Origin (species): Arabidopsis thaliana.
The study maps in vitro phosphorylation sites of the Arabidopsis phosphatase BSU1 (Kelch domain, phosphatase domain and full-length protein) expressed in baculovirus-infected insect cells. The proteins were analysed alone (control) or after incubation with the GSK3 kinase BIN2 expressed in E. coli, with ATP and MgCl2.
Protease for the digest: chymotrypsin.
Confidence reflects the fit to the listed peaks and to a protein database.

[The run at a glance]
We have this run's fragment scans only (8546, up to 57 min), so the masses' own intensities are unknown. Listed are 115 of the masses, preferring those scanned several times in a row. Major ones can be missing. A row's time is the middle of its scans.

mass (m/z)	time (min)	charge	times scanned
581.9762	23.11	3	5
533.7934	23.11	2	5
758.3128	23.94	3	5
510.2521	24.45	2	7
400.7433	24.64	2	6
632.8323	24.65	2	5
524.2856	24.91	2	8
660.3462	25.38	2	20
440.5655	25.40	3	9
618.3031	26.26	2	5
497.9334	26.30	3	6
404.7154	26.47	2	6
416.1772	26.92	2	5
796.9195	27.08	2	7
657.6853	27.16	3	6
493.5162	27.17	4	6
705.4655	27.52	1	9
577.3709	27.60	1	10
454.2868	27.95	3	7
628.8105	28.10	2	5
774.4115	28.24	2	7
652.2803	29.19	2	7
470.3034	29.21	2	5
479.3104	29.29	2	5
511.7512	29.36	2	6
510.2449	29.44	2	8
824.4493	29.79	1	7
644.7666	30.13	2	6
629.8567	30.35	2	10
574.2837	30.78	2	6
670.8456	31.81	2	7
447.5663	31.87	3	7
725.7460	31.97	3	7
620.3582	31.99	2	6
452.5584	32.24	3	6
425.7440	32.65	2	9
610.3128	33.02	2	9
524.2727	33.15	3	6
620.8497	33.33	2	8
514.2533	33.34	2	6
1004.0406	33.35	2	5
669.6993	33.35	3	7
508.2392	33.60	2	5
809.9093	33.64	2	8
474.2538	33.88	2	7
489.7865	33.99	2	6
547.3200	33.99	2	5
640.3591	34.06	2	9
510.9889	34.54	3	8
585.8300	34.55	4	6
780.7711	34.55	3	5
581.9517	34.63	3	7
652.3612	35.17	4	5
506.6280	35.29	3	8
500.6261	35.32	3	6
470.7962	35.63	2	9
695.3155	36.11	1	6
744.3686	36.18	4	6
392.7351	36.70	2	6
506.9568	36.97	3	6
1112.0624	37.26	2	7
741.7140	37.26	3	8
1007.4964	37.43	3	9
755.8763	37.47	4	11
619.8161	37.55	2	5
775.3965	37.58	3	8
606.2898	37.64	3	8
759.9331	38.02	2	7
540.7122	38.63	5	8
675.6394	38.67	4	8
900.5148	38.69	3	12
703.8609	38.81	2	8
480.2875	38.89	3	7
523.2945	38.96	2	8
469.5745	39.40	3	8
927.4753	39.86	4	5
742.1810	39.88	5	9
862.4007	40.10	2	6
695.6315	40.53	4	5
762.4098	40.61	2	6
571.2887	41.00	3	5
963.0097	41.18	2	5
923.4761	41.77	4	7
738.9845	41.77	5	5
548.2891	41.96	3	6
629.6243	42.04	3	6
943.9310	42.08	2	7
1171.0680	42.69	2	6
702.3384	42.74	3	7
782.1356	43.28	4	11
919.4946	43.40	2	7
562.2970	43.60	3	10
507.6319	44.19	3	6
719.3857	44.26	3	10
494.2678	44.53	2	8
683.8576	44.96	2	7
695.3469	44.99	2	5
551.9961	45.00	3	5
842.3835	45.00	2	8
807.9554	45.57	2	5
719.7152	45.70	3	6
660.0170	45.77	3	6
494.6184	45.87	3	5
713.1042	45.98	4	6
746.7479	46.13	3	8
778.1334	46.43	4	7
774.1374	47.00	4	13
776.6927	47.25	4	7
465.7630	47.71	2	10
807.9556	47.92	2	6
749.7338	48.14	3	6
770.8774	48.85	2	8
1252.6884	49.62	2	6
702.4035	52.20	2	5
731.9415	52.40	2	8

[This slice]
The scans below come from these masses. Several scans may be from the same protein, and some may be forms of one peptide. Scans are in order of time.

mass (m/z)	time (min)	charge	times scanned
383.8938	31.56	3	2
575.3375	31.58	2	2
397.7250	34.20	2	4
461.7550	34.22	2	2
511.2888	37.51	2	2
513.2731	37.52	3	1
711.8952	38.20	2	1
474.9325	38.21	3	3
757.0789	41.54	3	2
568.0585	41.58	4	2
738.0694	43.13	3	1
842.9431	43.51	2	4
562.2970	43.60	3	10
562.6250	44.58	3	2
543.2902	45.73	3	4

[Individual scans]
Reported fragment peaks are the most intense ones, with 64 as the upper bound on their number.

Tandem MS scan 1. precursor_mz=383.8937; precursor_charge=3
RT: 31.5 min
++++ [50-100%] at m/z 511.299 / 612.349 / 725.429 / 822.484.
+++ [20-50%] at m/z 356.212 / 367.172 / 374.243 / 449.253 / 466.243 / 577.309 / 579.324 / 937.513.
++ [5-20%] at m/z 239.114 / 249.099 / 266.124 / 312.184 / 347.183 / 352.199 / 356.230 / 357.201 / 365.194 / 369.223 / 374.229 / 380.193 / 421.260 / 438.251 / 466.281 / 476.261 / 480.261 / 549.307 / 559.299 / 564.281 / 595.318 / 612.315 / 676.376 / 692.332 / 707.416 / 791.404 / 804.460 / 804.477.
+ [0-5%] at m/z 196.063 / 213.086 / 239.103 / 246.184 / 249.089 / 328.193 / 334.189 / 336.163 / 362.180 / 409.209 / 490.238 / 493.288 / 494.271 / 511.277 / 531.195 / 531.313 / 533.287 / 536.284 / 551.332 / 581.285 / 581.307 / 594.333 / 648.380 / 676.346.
Fragment annotation: 246.184 is y2 | 374.243 is y3 | 511.299 is y4 | 612.349 is y5 | 725.429 is y6 | 822.484 is y7 | 937.513 is y8 | 328.193 is b3 | 356.230 is y3-H2O | 493.288 is y4-H2O | 494.271 is y4-NH3 | 594.333 is y5-H2O | 595.318 is y5-NH3 | 707.416 is y6-H2O | 804.477 is y7-H2O | 213.086 is internal-DP | 239.114 is internal-TH | 266.124 is internal-HQ | 334.189 is internal-LTH-H2O | 352.199 is internal-LTH | 365.194 is internal-HQV | 367.172 is internal-THQ | 449.253 is internal-PLTH | 466.243 is internal-THQV | 480.261 is internal-LTHQ | 577.309 is internal-PLTHQ | 676.376 is internal-PLTHQV
What it could be:
#1 LVDPLTHQVK (99%)
Source protein: Shaggy-related protein kinase eta (ASK7, Q39011) (or a close relative)

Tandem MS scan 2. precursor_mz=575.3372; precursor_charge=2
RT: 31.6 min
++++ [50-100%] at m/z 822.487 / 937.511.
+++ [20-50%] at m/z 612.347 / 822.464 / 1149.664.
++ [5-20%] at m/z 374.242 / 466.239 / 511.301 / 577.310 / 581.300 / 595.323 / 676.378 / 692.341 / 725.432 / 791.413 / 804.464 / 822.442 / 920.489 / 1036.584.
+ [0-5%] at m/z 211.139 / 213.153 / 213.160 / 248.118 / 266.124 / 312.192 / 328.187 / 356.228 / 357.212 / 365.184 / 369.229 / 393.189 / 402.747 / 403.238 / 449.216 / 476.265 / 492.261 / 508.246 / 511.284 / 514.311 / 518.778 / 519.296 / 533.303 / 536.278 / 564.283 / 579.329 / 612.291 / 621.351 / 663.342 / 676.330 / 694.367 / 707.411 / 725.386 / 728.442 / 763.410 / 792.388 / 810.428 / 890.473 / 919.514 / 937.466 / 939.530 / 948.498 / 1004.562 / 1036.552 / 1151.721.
Same neutral mass as scan 1, in a different charge state and at about the same time. The peaks in common include that scan's b3, y3, y4, y5, y6, y7 and y8.
Fragment annotation: 374.242 is y3 | 511.301 is y4 | 612.347 is y5 | 725.432 is y6 | 822.487 is y7 | 937.511 is y8 | 1036.584 is y9 | 213.160 is b2 | 328.187 is b3 | 356.228 is y3-H2O | 357.212 is y3-NH3 | 595.323 is y5-NH3 | 403.238 is y7-NH3(2+) | 920.489 is y8-NH3 | 1149.664 is prec | 266.124 is internal-HQ | 312.192 is internal-PLT | 466.239 is internal-THQV | 577.310 is internal-PLTHQ | 676.378 is internal-PLTHQV
What it could be:
#1 LVDPLTHQVK (99%)
Source protein: Shaggy-related protein kinase eta (ASK7, Q39011) (or a close relative)

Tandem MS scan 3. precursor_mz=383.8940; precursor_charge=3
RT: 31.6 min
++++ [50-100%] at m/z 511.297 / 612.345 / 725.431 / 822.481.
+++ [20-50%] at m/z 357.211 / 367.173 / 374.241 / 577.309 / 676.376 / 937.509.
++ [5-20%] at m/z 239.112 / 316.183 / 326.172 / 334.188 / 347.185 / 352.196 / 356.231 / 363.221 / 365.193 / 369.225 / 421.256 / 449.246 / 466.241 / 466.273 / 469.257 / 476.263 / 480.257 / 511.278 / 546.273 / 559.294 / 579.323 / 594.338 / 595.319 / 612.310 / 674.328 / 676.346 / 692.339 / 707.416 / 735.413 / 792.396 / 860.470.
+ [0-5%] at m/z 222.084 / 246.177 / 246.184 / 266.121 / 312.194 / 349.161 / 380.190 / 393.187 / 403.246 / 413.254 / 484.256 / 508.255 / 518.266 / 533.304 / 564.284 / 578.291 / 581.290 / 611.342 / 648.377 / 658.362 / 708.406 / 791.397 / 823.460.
The same neutral mass as scan 2, at another charge and at about the same time. Shared peaks include that scan's y3, y4, y5, y6, y7 and y8.
Fragment annotation: 246.184 is y2 | 374.241 is y3 | 511.297 is y4 | 612.345 is y5 | 725.431 is y6 | 363.221 is y6(2+) | 822.481 is y7 | 937.509 is y8 | 469.257 is y8(2+) | 356.231 is y3-H2O | 357.211 is y3-NH3 | 594.338 is y5-H2O | 595.319 is y5-NH3 | 707.416 is y6-H2O | 708.406 is y6-NH3 | 239.112 is internal-TH | 312.194 is internal-PLT | 326.172 is internal-DPL | 334.188 is internal-LTH-H2O | 349.161 is internal-THQ-H2O | 352.196 is internal-LTH | 365.193 is internal-HQV | 367.173 is internal-THQ | 466.241 is internal-THQV | 480.257 is internal-LTHQ | 577.309 is internal-PLTHQ | 676.376 is internal-PLTHQV
What it could be:
#1 LVDPLTHQVK (99%)
Source protein: Shaggy-related protein kinase eta (ASK7, Q39011) (or a close relative)

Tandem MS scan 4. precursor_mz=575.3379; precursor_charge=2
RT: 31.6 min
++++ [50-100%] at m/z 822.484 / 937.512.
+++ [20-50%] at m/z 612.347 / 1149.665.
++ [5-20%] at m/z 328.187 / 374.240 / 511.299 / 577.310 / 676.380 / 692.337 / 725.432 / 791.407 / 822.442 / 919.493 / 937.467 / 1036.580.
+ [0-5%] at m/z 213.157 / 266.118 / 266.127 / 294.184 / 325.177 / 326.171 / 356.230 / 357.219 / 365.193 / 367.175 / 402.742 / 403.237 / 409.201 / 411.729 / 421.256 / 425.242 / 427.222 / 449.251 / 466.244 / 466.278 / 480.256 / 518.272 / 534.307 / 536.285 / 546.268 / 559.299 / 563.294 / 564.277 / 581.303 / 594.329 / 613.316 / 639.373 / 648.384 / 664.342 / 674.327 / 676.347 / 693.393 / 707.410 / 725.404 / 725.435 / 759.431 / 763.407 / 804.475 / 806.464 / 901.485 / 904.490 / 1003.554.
The same neutral mass as scan 3, at another charge and at about the same time. The peaks in common include that scan's y3, y4, y5, y6, y7 and y8.
Fragment annotation: 374.240 is y3 | 511.299 is y4 | 612.347 is y5 | 725.432 is y6 | 822.484 is y7 | 937.512 is y8 | 1036.580 is y9 | 213.157 is b2 | 328.187 is b3 | 425.242 is b4 | 639.373 is b6 | 904.490 is b8 | 1003.554 is b9 | 356.230 is y3-H2O | 804.475 is y7-H2O | 402.742 is y7-H2O(2+) | 403.237 is y7-NH3(2+) | 919.493 is y8-H2O | 1149.665 is prec | 266.127 is internal-HQ | 326.171 is internal-DPL | 365.193 is internal-HQV | 367.175 is internal-THQ | 427.222 is internal-DPLT | 449.251 is internal-PLTH | 466.244 is internal-THQV | 480.256 is internal-LTHQ | 577.310 is internal-PLTHQ | 676.380 is internal-PLTHQV
What it could be:
#1 LVDPLTHQVK (99%)
Source protein: Shaggy-related protein kinase eta (ASK7, Q39011) (or a close relative)

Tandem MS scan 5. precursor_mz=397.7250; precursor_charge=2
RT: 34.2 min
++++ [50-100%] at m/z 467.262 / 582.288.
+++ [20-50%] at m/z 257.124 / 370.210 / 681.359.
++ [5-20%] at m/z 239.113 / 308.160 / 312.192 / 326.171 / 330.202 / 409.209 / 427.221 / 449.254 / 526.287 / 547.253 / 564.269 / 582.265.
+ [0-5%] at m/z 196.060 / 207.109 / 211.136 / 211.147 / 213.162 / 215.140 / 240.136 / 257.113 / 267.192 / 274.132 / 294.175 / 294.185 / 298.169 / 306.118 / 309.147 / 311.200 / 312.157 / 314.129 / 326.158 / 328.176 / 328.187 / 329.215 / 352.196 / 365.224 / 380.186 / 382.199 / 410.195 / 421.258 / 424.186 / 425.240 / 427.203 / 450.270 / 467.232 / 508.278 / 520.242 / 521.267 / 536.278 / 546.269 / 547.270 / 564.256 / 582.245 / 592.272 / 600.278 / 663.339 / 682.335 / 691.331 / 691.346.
Against scan 1, this peptide measures about 355.22 Da lighter. Recurring here: that scan's b3. Shifted by that mass: that scan's y5 to 257.124 (y2 here), y6 to 370.210 (y3 here), y7 to 467.262 (y4 here), y8 to 582.288 (y5 here).
Fragment annotation: 257.124 is y2 | 370.210 is y3 | 467.262 is y4 | 582.288 is y5 | 681.359 is y6 | 213.162 is b2 | 328.187 is b3 | 425.240 is b4 | 239.113 is y2-H2O | 352.196 is y3-H2O | 449.254 is y4-H2O | 663.339 is y6-H2O | 215.140 is internal-LT | 312.157 is internal-VDP | 312.192 is internal-PLT | 326.171 is internal-DPL | 427.221 is internal-DPLT
What it could be:
#1 LVDPLTH (99%)
Source protein: Shaggy-related protein kinase eta (ASK7, Q39011) (or a close relative)

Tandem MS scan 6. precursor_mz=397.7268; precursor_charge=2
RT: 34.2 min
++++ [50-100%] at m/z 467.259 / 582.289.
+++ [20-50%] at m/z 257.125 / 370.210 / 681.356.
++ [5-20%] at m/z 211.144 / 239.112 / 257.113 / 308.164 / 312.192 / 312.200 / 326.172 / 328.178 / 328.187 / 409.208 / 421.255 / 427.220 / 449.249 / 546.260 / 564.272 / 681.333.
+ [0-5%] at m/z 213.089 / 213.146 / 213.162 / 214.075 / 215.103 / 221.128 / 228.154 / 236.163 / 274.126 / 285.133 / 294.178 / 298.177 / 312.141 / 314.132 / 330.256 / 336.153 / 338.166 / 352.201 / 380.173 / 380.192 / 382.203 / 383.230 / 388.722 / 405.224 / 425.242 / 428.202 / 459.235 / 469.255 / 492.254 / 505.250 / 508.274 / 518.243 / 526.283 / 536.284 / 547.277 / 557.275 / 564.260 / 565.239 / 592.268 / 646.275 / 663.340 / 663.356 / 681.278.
The same precursor as scan 5 and at about the same time. Shared peaks include scan 5's b2, b3, b4, y2, y3, y4, y5 and y6.
Fragment annotation: 257.125 is y2 | 370.210 is y3 | 467.259 is y4 | 582.289 is y5 | 681.356 is y6 | 213.162 is b2 | 328.187 is b3 | 425.242 is b4 | 239.112 is y2-H2O | 352.201 is y3-H2O | 449.249 is y4-H2O | 564.272 is y5-H2O | 663.340 is y6-H2O | 388.722 is prec-H2O(2+) | 211.144 is internal-PL | 213.089 is internal-DP | 215.103 is internal-VD | 312.192 is internal-PLT | 326.172 is internal-DPL | 427.220 is internal-DPLT
What it could be:
#1 LVDPLTH (99%)
Source protein: Shaggy-related protein kinase eta (ASK7, Q39011) (or a close relative)

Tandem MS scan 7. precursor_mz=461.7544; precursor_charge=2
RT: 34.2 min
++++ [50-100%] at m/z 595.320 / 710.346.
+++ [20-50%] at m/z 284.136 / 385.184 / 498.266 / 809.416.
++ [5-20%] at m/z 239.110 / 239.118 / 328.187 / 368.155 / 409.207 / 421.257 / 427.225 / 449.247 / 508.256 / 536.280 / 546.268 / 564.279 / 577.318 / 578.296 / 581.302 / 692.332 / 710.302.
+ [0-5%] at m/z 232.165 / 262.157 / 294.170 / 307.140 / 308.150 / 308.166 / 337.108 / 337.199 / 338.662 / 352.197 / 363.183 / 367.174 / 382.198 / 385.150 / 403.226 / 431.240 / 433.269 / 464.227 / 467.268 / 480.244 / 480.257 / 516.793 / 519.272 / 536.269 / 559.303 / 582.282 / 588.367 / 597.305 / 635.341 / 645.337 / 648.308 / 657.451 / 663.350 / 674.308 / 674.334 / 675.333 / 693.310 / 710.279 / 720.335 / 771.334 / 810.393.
Against scan 6, this peptide measures about 128.06 Da heavier. Shared peaks include that scan's b3. Moved by the same mass: that scan's y2 to 385.184 (y3 here), y3 to 498.266 (y4 here), y4 to 595.320 (y5 here), y5 to 710.346 (y6 here), y6 to 809.416 (y7 here).
Fragment annotation: 284.136 is y2 | 385.184 is y3 | 498.266 is y4 | 595.320 is y5 | 710.346 is y6 | 809.416 is y7 | 328.187 is b3 | 367.174 is y3-H2O | 368.155 is y3-NH3 | 480.257 is y4-H2O | 578.296 is y5-NH3 | 692.332 is y6-H2O | 352.197 is internal-LTH
What it could be:
#1 LVDPLTHQ (99%)
Source protein: Shaggy-related protein kinase eta (ASK7, Q39011) (or a close relative)

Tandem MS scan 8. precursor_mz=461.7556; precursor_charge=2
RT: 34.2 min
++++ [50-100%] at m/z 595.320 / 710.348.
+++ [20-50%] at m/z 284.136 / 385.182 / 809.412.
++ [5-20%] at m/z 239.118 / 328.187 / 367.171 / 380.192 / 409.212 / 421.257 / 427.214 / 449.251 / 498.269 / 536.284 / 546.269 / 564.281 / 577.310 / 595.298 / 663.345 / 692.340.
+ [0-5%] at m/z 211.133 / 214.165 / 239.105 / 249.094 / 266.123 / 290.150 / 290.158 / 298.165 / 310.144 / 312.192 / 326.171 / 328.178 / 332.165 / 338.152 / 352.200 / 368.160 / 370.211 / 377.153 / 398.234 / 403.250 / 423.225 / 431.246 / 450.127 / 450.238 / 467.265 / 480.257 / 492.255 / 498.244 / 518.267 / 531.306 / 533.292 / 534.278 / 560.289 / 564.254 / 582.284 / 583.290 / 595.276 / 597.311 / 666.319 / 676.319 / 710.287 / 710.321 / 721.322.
The same precursor as scan 7 and at about the same time. The peaks in common include that scan's b3, y2, y3, y4, y5, y6 and y7.
Fragment annotation: 284.136 is y2 | 385.182 is y3 | 498.269 is y4 | 595.320 is y5 | 298.165 is y5(2+) | 710.348 is y6 | 809.412 is y7 | 328.187 is b3 | 266.123 is y2-H2O | 367.171 is y3-H2O | 368.160 is y3-NH3 | 480.257 is y4-H2O | 577.310 is y5-H2O | 692.340 is y6-H2O | 312.192 is internal-PLT | 326.171 is internal-DPL | 352.200 is internal-LTH | 449.251 is internal-PLTH
What it could be:
#1 LVDPLTHQ (99%)
Source protein: Shaggy-related protein kinase eta (ASK7, Q39011) (or a close relative)

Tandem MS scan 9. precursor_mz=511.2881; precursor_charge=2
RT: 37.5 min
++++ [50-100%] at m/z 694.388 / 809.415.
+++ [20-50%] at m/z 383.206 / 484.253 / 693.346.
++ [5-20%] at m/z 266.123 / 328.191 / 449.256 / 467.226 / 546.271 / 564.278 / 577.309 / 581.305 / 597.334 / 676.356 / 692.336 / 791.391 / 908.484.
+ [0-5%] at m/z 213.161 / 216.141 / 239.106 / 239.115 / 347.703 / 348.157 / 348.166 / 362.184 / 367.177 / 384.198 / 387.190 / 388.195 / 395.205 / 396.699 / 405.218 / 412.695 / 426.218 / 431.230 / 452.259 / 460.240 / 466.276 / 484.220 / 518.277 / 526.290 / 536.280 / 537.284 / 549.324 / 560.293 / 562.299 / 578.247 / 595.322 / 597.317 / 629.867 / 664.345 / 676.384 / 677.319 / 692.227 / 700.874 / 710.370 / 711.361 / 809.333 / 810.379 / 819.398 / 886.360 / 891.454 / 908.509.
Compared with scan 8, the neutral mass is about 99.06 Da heavier. Shared peaks include scan 8's b3. Moved by the same mass, divided by the ion's charge: scan 8's y2 to 383.206 (y3 here), y3 to 484.253 (y4 here), y4 to 597.334 (y5 here), y5 to 694.388 (y6 here), y5(2+) to 347.703 (y6(2+) here).
Fragment annotation: 383.206 is y3 | 484.253 is y4 | 597.334 is y5 | 694.388 is y6 | 347.703 is y6(2+) | 809.415 is y7 | 405.218 is y7(2+) | 908.484 is y8 | 213.161 is b2 | 328.191 is b3 | 467.226 is y4-NH3 | 676.384 is y6-H2O | 791.391 is y7-H2O | 396.699 is y7-NH3(2+) | 891.454 is y8-NH3 | 239.115 is internal-TH | 367.177 is internal-THQ | 449.256 is internal-PLTH | 577.309 is internal-PLTHQ
What it could be:
#1 LVDPLTHQV (99%)
Source protein: Shaggy-related protein kinase eta (ASK7, Q39011) (or a close relative)

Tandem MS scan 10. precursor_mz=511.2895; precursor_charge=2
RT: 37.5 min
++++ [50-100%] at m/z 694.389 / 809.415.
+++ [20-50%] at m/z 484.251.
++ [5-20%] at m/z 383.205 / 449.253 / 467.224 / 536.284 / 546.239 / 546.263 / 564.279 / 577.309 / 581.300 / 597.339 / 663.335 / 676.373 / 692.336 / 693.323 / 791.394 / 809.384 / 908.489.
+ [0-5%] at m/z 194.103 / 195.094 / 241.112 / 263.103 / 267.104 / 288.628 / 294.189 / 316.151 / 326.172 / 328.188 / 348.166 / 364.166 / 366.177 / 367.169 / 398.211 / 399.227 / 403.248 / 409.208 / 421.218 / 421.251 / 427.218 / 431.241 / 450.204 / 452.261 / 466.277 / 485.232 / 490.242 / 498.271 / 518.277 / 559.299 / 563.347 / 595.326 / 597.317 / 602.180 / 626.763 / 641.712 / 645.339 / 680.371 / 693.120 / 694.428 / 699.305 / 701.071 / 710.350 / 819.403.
Same precursor as scan 9 and at about the same time. Recurring here: scan 9's b3, y3, y4, y5, y6, y7 and y8.
Fragment annotation: 383.205 is y3 | 484.251 is y4 | 597.339 is y5 | 694.389 is y6 | 809.415 is y7 | 908.489 is y8 | 328.188 is b3 | 366.177 is y3-NH3 | 467.224 is y4-NH3 | 676.373 is y6-H2O | 326.172 is internal-DPL | 427.218 is internal-DPLT | 449.253 is internal-PLTH | 577.309 is internal-PLTHQ
What it could be:
#1 LVDPLTHQV (99%)
Source protein: Shaggy-related protein kinase eta (ASK7, Q39011) (or a close relative)

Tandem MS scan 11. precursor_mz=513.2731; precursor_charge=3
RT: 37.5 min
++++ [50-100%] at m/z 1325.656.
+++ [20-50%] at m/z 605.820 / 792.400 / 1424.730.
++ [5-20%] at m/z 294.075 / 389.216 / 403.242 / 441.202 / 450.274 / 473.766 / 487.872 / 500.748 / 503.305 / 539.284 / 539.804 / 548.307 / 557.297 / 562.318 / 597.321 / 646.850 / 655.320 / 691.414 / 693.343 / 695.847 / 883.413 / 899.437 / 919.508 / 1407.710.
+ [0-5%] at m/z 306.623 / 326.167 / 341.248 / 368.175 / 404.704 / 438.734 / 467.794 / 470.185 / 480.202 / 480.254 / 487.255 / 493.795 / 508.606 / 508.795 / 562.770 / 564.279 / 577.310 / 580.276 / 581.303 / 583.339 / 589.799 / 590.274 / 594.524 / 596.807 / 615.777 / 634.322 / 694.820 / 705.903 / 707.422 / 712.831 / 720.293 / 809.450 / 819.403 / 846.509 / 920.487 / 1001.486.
Fragment annotation: 294.075 is y2 | 634.322 is y5 | 899.437 is y7 | 500.748 is y8(2+) | 557.297 is y9(2+) | 605.820 is y10(2+) | 1325.656 is y11 | 1424.730 is y12 | 596.807 is y10-H2O(2+) | 1407.710 is y12-NH3 | 480.254 is internal-LTHQ | 577.310 is internal-PLTHQ
What it could be:
#1 LVDPLTHQVKIC[+57.0215]D (50%)
#2 LVDPLTHQVKLC[+57.0215]D (50%)
I/L variants: identical fragment masses.
Source protein: Shaggy-related protein kinase eta (ASK7, Q39011) (or a close relative)

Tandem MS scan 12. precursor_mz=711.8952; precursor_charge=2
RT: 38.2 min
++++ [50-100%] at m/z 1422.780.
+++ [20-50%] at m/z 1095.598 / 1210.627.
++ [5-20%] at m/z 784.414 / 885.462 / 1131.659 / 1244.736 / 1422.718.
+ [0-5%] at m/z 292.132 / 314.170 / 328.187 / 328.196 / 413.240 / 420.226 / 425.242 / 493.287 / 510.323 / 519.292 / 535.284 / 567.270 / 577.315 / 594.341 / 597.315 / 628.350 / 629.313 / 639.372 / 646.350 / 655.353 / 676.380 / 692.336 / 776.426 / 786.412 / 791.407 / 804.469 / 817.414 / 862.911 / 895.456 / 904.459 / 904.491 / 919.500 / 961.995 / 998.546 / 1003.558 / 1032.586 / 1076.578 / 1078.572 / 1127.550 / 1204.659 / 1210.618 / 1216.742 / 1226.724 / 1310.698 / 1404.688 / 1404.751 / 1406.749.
Fragment annotation: 292.132 is y2 | 420.226 is y3 | 519.292 is y4 | 784.414 is y6 | 885.462 is y7 | 998.546 is y8 | 1095.598 is y9 | 1210.627 is y10 | 655.353 is y11(2+) | 328.187 is b3 | 425.242 is b4 | 639.372 is b6 | 776.426 is b7 | 904.491 is b8 | 1003.558 is b9 | 1131.659 is b10 | 1244.736 is b11 | 1078.572 is y9-NH3 | 646.350 is y11-H2O(2+) | 1226.724 is b11-H2O | 1216.742 is a11 | 1422.780 is prec | 493.287 is internal-HQVK | 676.380 is internal-PLTHQV
What it could be:
#1 LVDPLTHQVKIC[+57.0215] (50%)
#2 LVDPLTHQVKLC[+57.0215] (50%)
I/L variants: identical fragment masses.
Source protein: Shaggy-related protein kinase eta (ASK7, Q39011) (or a close relative)

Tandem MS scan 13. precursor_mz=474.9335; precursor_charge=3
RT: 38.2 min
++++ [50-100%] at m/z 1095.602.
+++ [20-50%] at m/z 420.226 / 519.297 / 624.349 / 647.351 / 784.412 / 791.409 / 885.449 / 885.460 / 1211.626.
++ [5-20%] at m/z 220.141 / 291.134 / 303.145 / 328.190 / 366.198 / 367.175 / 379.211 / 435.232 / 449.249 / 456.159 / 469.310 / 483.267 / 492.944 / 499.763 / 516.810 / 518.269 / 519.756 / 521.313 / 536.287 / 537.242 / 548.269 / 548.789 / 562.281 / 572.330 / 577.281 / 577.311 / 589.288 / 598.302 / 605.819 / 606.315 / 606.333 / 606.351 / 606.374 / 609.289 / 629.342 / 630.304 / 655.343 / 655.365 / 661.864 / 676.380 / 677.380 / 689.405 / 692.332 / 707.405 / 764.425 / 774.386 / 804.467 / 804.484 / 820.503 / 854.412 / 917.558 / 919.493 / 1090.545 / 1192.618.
Fragment annotation: 420.226 is y3 | 519.297 is y4 | 647.351 is y5 | 784.412 is y6 | 885.460 is y7 | 1095.602 is y9 | 605.819 is y10(2+) | 655.343 is y11(2+) | 328.190 is b3 | 1192.618 is y10-H2O | 367.175 is internal-THQ | 449.249 is internal-PLTH | 469.310 is internal-QVKI | 577.311 is internal-PLTHQ | 676.380 is internal-PLTHQV
What it could be:
#1 LVDPLTHQVKIC[+57.0215] (50%)
#2 LVDPLTHQVKLC[+57.0215] (50%)
I/L variants: identical fragment masses.
Source protein: Shaggy-related protein kinase eta (ASK7, Q39011) (or a close relative)

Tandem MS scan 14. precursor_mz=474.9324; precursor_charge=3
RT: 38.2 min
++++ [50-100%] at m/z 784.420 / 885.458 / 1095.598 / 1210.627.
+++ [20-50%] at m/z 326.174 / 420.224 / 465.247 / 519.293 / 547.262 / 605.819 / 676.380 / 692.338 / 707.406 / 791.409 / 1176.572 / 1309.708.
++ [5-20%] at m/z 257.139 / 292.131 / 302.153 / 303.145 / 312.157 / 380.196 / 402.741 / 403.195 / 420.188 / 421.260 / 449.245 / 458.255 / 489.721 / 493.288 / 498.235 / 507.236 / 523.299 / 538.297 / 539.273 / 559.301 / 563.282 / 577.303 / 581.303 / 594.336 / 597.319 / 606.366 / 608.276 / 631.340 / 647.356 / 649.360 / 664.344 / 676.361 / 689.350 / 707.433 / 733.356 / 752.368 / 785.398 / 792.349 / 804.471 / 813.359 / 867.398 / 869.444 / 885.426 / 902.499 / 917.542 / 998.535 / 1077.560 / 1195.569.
Fragment annotation: 292.131 is y2 | 420.224 is y3 | 519.293 is y4 | 647.356 is y5 | 784.420 is y6 | 885.458 is y7 | 998.535 is y8 | 1095.598 is y9 | 1210.627 is y10 | 605.819 is y10(2+) | 1309.708 is y11 | 403.195 is y3-NH3 | 312.157 is internal-VDP | 326.174 is internal-DPL | 493.288 is internal-HQVK | 676.380 is internal-PLTHQV
What it could be:
#1 LVDPLTHQVKIC[+57.0215] (50%)
#2 LVDPLTHQVKLC[+57.0215] (50%)
I/L variants: identical fragment masses.
Source protein: Shaggy-related protein kinase eta (ASK7, Q39011) (or a close relative)

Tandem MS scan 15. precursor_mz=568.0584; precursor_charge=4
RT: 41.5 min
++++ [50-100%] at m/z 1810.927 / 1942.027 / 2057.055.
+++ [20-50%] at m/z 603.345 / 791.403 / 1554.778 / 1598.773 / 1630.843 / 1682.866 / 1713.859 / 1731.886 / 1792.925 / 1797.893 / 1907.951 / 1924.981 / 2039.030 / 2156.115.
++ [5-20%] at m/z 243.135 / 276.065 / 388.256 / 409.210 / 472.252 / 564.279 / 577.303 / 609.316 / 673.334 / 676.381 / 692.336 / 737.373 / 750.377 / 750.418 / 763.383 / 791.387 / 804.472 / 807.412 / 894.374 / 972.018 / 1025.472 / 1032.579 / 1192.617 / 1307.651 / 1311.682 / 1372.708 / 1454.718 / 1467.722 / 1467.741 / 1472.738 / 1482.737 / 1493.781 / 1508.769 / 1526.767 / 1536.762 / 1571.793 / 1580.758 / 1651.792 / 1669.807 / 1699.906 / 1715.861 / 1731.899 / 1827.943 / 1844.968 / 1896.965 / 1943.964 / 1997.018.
Relative to scan 4, this peptide measures about 1119.54 Da heavier. Moved by the same mass: scan 4's y3 to 1493.781 (y13 here), y4 to 1630.843 (y14 here), y5 to 1731.886 (y15 here), y6 to 1844.968 (y16 here), y7 to 1942.027 (y17 here).
Fragment annotation: 388.256 is y3 | 603.345 is y6 | 750.418 is y7 | 1025.472 is y9 | 1493.781 is y13 | 1630.843 is y14 | 1731.886 is y15 | 1844.968 is y16 | 1942.027 is y17 | 2057.055 is y18 | 2156.115 is y19 | 1810.927 is b16 | 243.135 is y2-NH3 | 807.412 is y14-NH3(2+) | 1713.859 is y15-H2O | 1827.943 is y16-NH3 | 1924.981 is y17-NH3 | 2039.030 is y18-H2O | 1792.925 is b16-H2O | 276.065 is internal-C[+57.0215]D | 676.381 is internal-PLTHQV
What it could be:
#1 LVDPLTHQVKIC[+57.0215]DFGSAKQL (99%)
Source protein: Shaggy-related protein kinase eta (ASK7, Q39011)

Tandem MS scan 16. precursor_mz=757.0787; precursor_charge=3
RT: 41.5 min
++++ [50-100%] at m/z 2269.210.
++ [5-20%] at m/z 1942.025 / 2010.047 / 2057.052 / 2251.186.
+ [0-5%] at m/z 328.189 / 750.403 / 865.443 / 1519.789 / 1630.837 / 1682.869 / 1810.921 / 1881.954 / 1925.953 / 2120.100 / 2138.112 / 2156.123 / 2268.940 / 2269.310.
The same neutral mass as scan 15, at another charge and at about the same time. Recurring here: scan 15's b16, y14, y17, y18 and y19.
Fragment annotation: 865.443 is y8 | 1630.837 is y14 | 1942.025 is y17 | 2057.052 is y18 | 2156.123 is y19 | 328.189 is b3 | 1519.789 is b13 | 1810.921 is b16 | 1881.954 is b17 | 2010.047 is b18 | 2138.112 is b19 | 2120.100 is b19-H2O | 2269.210 is prec
What it could be:
#1 LVDPLTHQVKIC[+57.0215]DFGSAKQL (99%)
Source protein: Shaggy-related protein kinase eta (ASK7, Q39011)

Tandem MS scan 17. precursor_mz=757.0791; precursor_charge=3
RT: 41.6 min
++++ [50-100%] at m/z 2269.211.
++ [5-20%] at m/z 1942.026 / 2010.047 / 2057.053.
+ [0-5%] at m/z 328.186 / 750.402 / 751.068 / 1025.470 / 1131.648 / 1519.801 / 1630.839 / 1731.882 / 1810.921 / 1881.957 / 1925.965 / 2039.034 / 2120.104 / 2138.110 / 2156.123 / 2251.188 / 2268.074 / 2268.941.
The same precursor as scan 16 and at about the same time. Recurring here: scan 16's b16, b17, b18, b19, y14, y17, y18 and y19.
Fragment annotation: 1025.470 is y9 | 1630.839 is y14 | 1731.882 is y15 | 1942.026 is y17 | 2057.053 is y18 | 2156.123 is y19 | 328.186 is b3 | 1131.648 is b10 | 1519.801 is b13 | 1810.921 is b16 | 1881.957 is b17 | 2010.047 is b18 | 2138.110 is b19 | 2039.034 is y18-H2O | 2120.104 is b19-H2O | 751.068 is prec-H2O(3+) | 2269.211 is prec
What it could be:
#1 LVDPLTHQVKIC[+57.0215]DFGSAKQL (99%)
Source protein: Shaggy-related protein kinase eta (ASK7, Q39011)

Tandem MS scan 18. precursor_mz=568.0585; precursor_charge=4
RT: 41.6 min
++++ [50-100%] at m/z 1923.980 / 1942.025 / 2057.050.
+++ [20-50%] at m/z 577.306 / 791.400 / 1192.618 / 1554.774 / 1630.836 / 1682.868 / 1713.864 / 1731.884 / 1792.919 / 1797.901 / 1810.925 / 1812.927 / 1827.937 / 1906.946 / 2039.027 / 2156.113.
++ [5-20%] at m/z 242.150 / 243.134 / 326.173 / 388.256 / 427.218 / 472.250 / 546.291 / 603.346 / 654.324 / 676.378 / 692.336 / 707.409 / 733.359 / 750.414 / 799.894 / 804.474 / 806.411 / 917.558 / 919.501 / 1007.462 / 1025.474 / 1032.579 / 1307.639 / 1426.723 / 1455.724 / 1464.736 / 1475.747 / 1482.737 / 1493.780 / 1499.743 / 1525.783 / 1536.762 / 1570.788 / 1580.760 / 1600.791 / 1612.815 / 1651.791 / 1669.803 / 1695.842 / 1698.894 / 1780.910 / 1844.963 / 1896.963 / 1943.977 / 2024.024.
The same precursor as scan 15 and at about the same time. Shared peaks include that scan's y9, y13, y14, y15, y16, y17, y18 and y19.
Fragment annotation: 388.256 is y3 | 603.346 is y6 | 750.414 is y7 | 1025.474 is y9 | 1493.780 is y13 | 1630.836 is y14 | 1731.884 is y15 | 1844.963 is y16 | 1942.025 is y17 | 2057.050 is y18 | 2156.113 is y19 | 1810.925 is b16 | 242.150 is y2-H2O | 243.134 is y2-NH3 | 1007.462 is y9-H2O | 1612.815 is y14-H2O | 1713.864 is y15-H2O | 1827.937 is y16-NH3 | 2039.027 is y18-H2O | 1792.919 is b16-H2O | 326.173 is internal-DPL | 427.218 is internal-DPLT | 577.306 is internal-PLTHQ | 676.378 is internal-PLTHQV
What it could be:
#1 LVDPLTHQVKIC[+57.0215]DFGSAKQL (99%)
Source protein: Shaggy-related protein kinase eta (ASK7, Q39011)

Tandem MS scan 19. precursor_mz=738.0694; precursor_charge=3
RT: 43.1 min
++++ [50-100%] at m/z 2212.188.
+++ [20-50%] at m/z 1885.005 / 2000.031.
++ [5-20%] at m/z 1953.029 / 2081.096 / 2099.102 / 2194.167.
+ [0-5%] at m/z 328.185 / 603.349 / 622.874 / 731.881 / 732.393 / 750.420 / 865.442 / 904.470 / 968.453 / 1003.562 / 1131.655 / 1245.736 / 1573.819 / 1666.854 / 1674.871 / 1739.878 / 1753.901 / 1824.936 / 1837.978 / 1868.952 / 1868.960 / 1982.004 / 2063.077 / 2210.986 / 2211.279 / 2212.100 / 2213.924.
Against scan 15, this peptide measures about 57.02 Da lighter. Shared peaks include scan 15's y6 and y7. Shifted by that mass: scan 15's b16 to 1753.901, y9 to 968.453, y14 to 1573.819, y15 to 1674.871, y17 to 1885.005.
Fragment annotation: 603.349 is y6 | 750.420 is y7 | 865.442 is y8 | 968.453 is y9 | 1573.819 is y14 | 1674.871 is y15 | 1885.005 is y17 | 2000.031 is y18 | 2099.102 is y19 | 328.185 is b3 | 1003.562 is b9 | 1131.655 is b10 | 622.874 is b11(2+) | 1666.854 is b15 | 1753.901 is b16 | 1824.936 is b17 | 1953.029 is b18 | 2081.096 is b19 | 1982.004 is y18-H2O | 2063.077 is b19-H2O | 732.393 is prec-NH3(3+) | 2212.188 is prec
What it could be:
#1 LVDPLTHQVKICDFGSAKQL (99%)
Source protein: Shaggy-related protein kinase eta (ASK7, Q39011)

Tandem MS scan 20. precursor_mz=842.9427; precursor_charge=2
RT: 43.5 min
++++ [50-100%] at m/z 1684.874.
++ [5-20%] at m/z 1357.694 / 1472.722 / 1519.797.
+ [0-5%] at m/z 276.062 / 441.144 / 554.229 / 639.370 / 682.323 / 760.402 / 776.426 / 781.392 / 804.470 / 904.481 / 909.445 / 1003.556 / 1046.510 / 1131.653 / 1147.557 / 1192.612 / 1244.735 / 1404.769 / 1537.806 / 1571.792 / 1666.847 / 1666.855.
Fragment annotation: 441.144 is y3 | 554.229 is y4 | 682.323 is y5 | 781.392 is y6 | 909.445 is y7 | 1046.510 is y8 | 1147.557 is y9 | 1357.694 is y11 | 1472.722 is y12 | 1571.792 is y13 | 639.370 is b6 | 776.426 is b7 | 904.481 is b8 | 1003.556 is b9 | 1131.653 is b10 | 1244.735 is b11 | 1404.769 is b12 | 1519.797 is b13 | 760.402 is b13(2+) | 1684.874 is prec
What it could be:
#1 LVDPLTHQVKIC[+57.0215]DF (50%)
#2 LVDPLTHQVKLC[+57.0215]DF (50%)
I/L variants: identical fragment masses.
Source protein: Shaggy-related protein kinase eta (ASK7, Q39011) (or a close relative)

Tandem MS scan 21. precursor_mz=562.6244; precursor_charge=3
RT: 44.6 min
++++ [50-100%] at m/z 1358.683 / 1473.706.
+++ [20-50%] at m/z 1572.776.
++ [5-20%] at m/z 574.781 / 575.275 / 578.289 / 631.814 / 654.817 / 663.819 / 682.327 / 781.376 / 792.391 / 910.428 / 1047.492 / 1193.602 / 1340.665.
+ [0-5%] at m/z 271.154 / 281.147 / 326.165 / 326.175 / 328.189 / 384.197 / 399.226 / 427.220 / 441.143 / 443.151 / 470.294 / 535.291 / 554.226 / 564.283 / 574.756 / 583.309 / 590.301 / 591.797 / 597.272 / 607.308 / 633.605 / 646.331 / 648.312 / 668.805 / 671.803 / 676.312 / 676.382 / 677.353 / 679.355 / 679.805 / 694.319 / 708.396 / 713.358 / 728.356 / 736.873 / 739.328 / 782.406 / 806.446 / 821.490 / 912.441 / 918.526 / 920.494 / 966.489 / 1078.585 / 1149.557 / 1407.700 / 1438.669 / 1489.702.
Fragment annotation: 441.143 is y3 | 554.226 is y4 | 682.327 is y5 | 910.428 is y7 | 1047.492 is y8 | 574.781 is y9(2+) | 1358.683 is y11 | 1473.706 is y12 | 1572.776 is y13 | 328.189 is b3 | 1340.665 is y11-H2O | 728.356 is y12-H2O(2+) | 427.220 is internal-DPLT
What it could be:
#1 LVDPLTHQ[+0.9840]VKIC[+57.0215]DF (50%)
#2 LVDPLTHQ[+0.9840]VKLC[+57.0215]DF (50%)
I/L variants: identical fragment masses.
Source protein: Shaggy-related protein kinase eta (ASK7, Q39011) (or a close relative)

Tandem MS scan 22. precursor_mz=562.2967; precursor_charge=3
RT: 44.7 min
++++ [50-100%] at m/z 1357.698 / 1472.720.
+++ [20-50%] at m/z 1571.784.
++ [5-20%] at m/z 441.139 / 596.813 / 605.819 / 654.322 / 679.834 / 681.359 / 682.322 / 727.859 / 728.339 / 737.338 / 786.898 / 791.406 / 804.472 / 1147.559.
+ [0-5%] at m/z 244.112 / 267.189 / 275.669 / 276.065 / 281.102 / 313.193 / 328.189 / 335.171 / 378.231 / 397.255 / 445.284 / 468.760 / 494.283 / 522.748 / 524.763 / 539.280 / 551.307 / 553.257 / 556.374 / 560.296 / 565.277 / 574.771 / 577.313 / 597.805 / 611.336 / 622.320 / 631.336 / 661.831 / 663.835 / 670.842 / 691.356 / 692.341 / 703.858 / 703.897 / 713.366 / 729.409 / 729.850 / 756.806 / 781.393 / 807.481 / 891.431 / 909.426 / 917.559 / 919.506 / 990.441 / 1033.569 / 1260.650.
Fragment annotation: 441.139 is y3 | 682.322 is y5 | 781.393 is y6 | 1147.559 is y9 | 1260.650 is y10 | 1357.698 is y11 | 1472.720 is y12 | 1571.784 is y13 | 328.189 is b3 | 891.431 is y7-H2O | 565.277 is y9-H2O(2+) | 622.320 is y10-NH3(2+) | 670.842 is y11-NH3(2+) | 727.859 is y12-H2O(2+) | 728.339 is y12-NH3(2+) | 276.065 is internal-C[+57.0215]D | 577.313 is internal-PLTHQ
What it could be:
#1 LVDPLTHQVKIC[+57.0215]DF (50%)
#2 LVDPLTHQVKLC[+57.0215]DF (50%)
I/L variants: identical fragment masses.
Source protein: Shaggy-related protein kinase eta (ASK7, Q39011) (or a close relative)

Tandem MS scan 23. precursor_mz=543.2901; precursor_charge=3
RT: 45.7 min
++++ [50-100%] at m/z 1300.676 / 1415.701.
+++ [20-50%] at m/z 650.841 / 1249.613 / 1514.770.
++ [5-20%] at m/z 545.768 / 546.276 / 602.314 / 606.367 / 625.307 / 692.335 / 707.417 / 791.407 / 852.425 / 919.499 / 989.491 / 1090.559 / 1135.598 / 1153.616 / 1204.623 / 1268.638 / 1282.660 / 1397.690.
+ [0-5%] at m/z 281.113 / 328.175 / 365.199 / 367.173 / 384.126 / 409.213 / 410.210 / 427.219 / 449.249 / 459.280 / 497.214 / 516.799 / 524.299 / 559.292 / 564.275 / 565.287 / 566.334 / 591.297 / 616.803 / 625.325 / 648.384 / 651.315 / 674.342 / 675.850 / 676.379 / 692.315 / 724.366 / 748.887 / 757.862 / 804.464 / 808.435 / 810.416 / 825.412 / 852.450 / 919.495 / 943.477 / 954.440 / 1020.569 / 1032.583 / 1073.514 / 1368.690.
Fragment annotation: 281.113 is y2 | 384.126 is y3 | 497.214 is y4 | 625.307 is y5 | 724.366 is y6 | 852.425 is y7 | 989.491 is y8 | 545.768 is y9(2+) | 602.314 is y10(2+) | 1300.676 is y11 | 650.841 is y11(2+) | 1415.701 is y12 | 1514.770 is y13 | 566.334 is b10(2+) | 1073.514 is y9-NH3 | 1282.660 is y11-H2O | 1397.690 is y12-H2O | 748.887 is y13-H2O(2+) | 367.173 is internal-THQ | 427.219 is internal-DPLT | 449.249 is internal-PLTH | 676.379 is internal-PLTHQV
What it could be:
#1 LVDPLTHQVKICDF (50%)
#2 LVDPLTHQVKLCDF (50%)
I/L variants: identical fragment masses.
Source protein: Shaggy-related protein kinase eta (ASK7, Q39011) (or a close relative)

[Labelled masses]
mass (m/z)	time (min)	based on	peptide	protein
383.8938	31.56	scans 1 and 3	LVDPLTHQVK	ASK7 (or a close relative)
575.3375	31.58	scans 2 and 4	LVDPLTHQVK	ASK7 (or a close relative)
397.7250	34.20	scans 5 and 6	LVDPLTH	ASK7 (or a close relative)
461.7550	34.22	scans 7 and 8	LVDPLTHQ	ASK7 (or a close relative)
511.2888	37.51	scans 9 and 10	LVDPLTHQV	ASK7 (or a close relative)
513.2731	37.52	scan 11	LVDPLTHQVKIC[+57.0215]D (I or L uncertain)	ASK7 (or a close relative)
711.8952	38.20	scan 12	LVDPLTHQVKIC[+57.0215] (I or L uncertain)	ASK7 (or a close relative)
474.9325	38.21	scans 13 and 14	LVDPLTHQVKIC[+57.0215] (I or L uncertain)	ASK7 (or a close relative)
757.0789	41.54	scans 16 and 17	LVDPLTHQVKIC[+57.0215]DFGSAKQL	ASK7
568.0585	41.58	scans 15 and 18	LVDPLTHQVKIC[+57.0215]DFGSAKQL	ASK7
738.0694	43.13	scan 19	LVDPLTHQVKICDFGSAKQL	ASK7
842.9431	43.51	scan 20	LVDPLTHQVKIC[+57.0215]DF (I or L uncertain)	ASK7 (or a close relative)
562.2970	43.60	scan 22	LVDPLTHQVKIC[+57.0215]DF (I or L uncertain)	ASK7 (or a close relative)
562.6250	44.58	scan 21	LVDPLTHQ[+0.9840]VKIC[+57.0215]DF (I or L uncertain)	ASK7 (or a close relative)
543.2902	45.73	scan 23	LVDPLTHQVKICDF (I or L uncertain)	ASK7 (or a close relative)

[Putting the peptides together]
- Scans 1, 2, 3, 4, 5, 6, 7, 8, 9, 10, 11, 12, 13, 14, 15, 16, 17, 18, 19, 20, 21, 22 and 23: 8 peptides of Shaggy-related protein kinase eta (ASK7, Q39011). These scans cover residues 172-191 of its 380 residues. 7 of the peptides could also come from a close relative.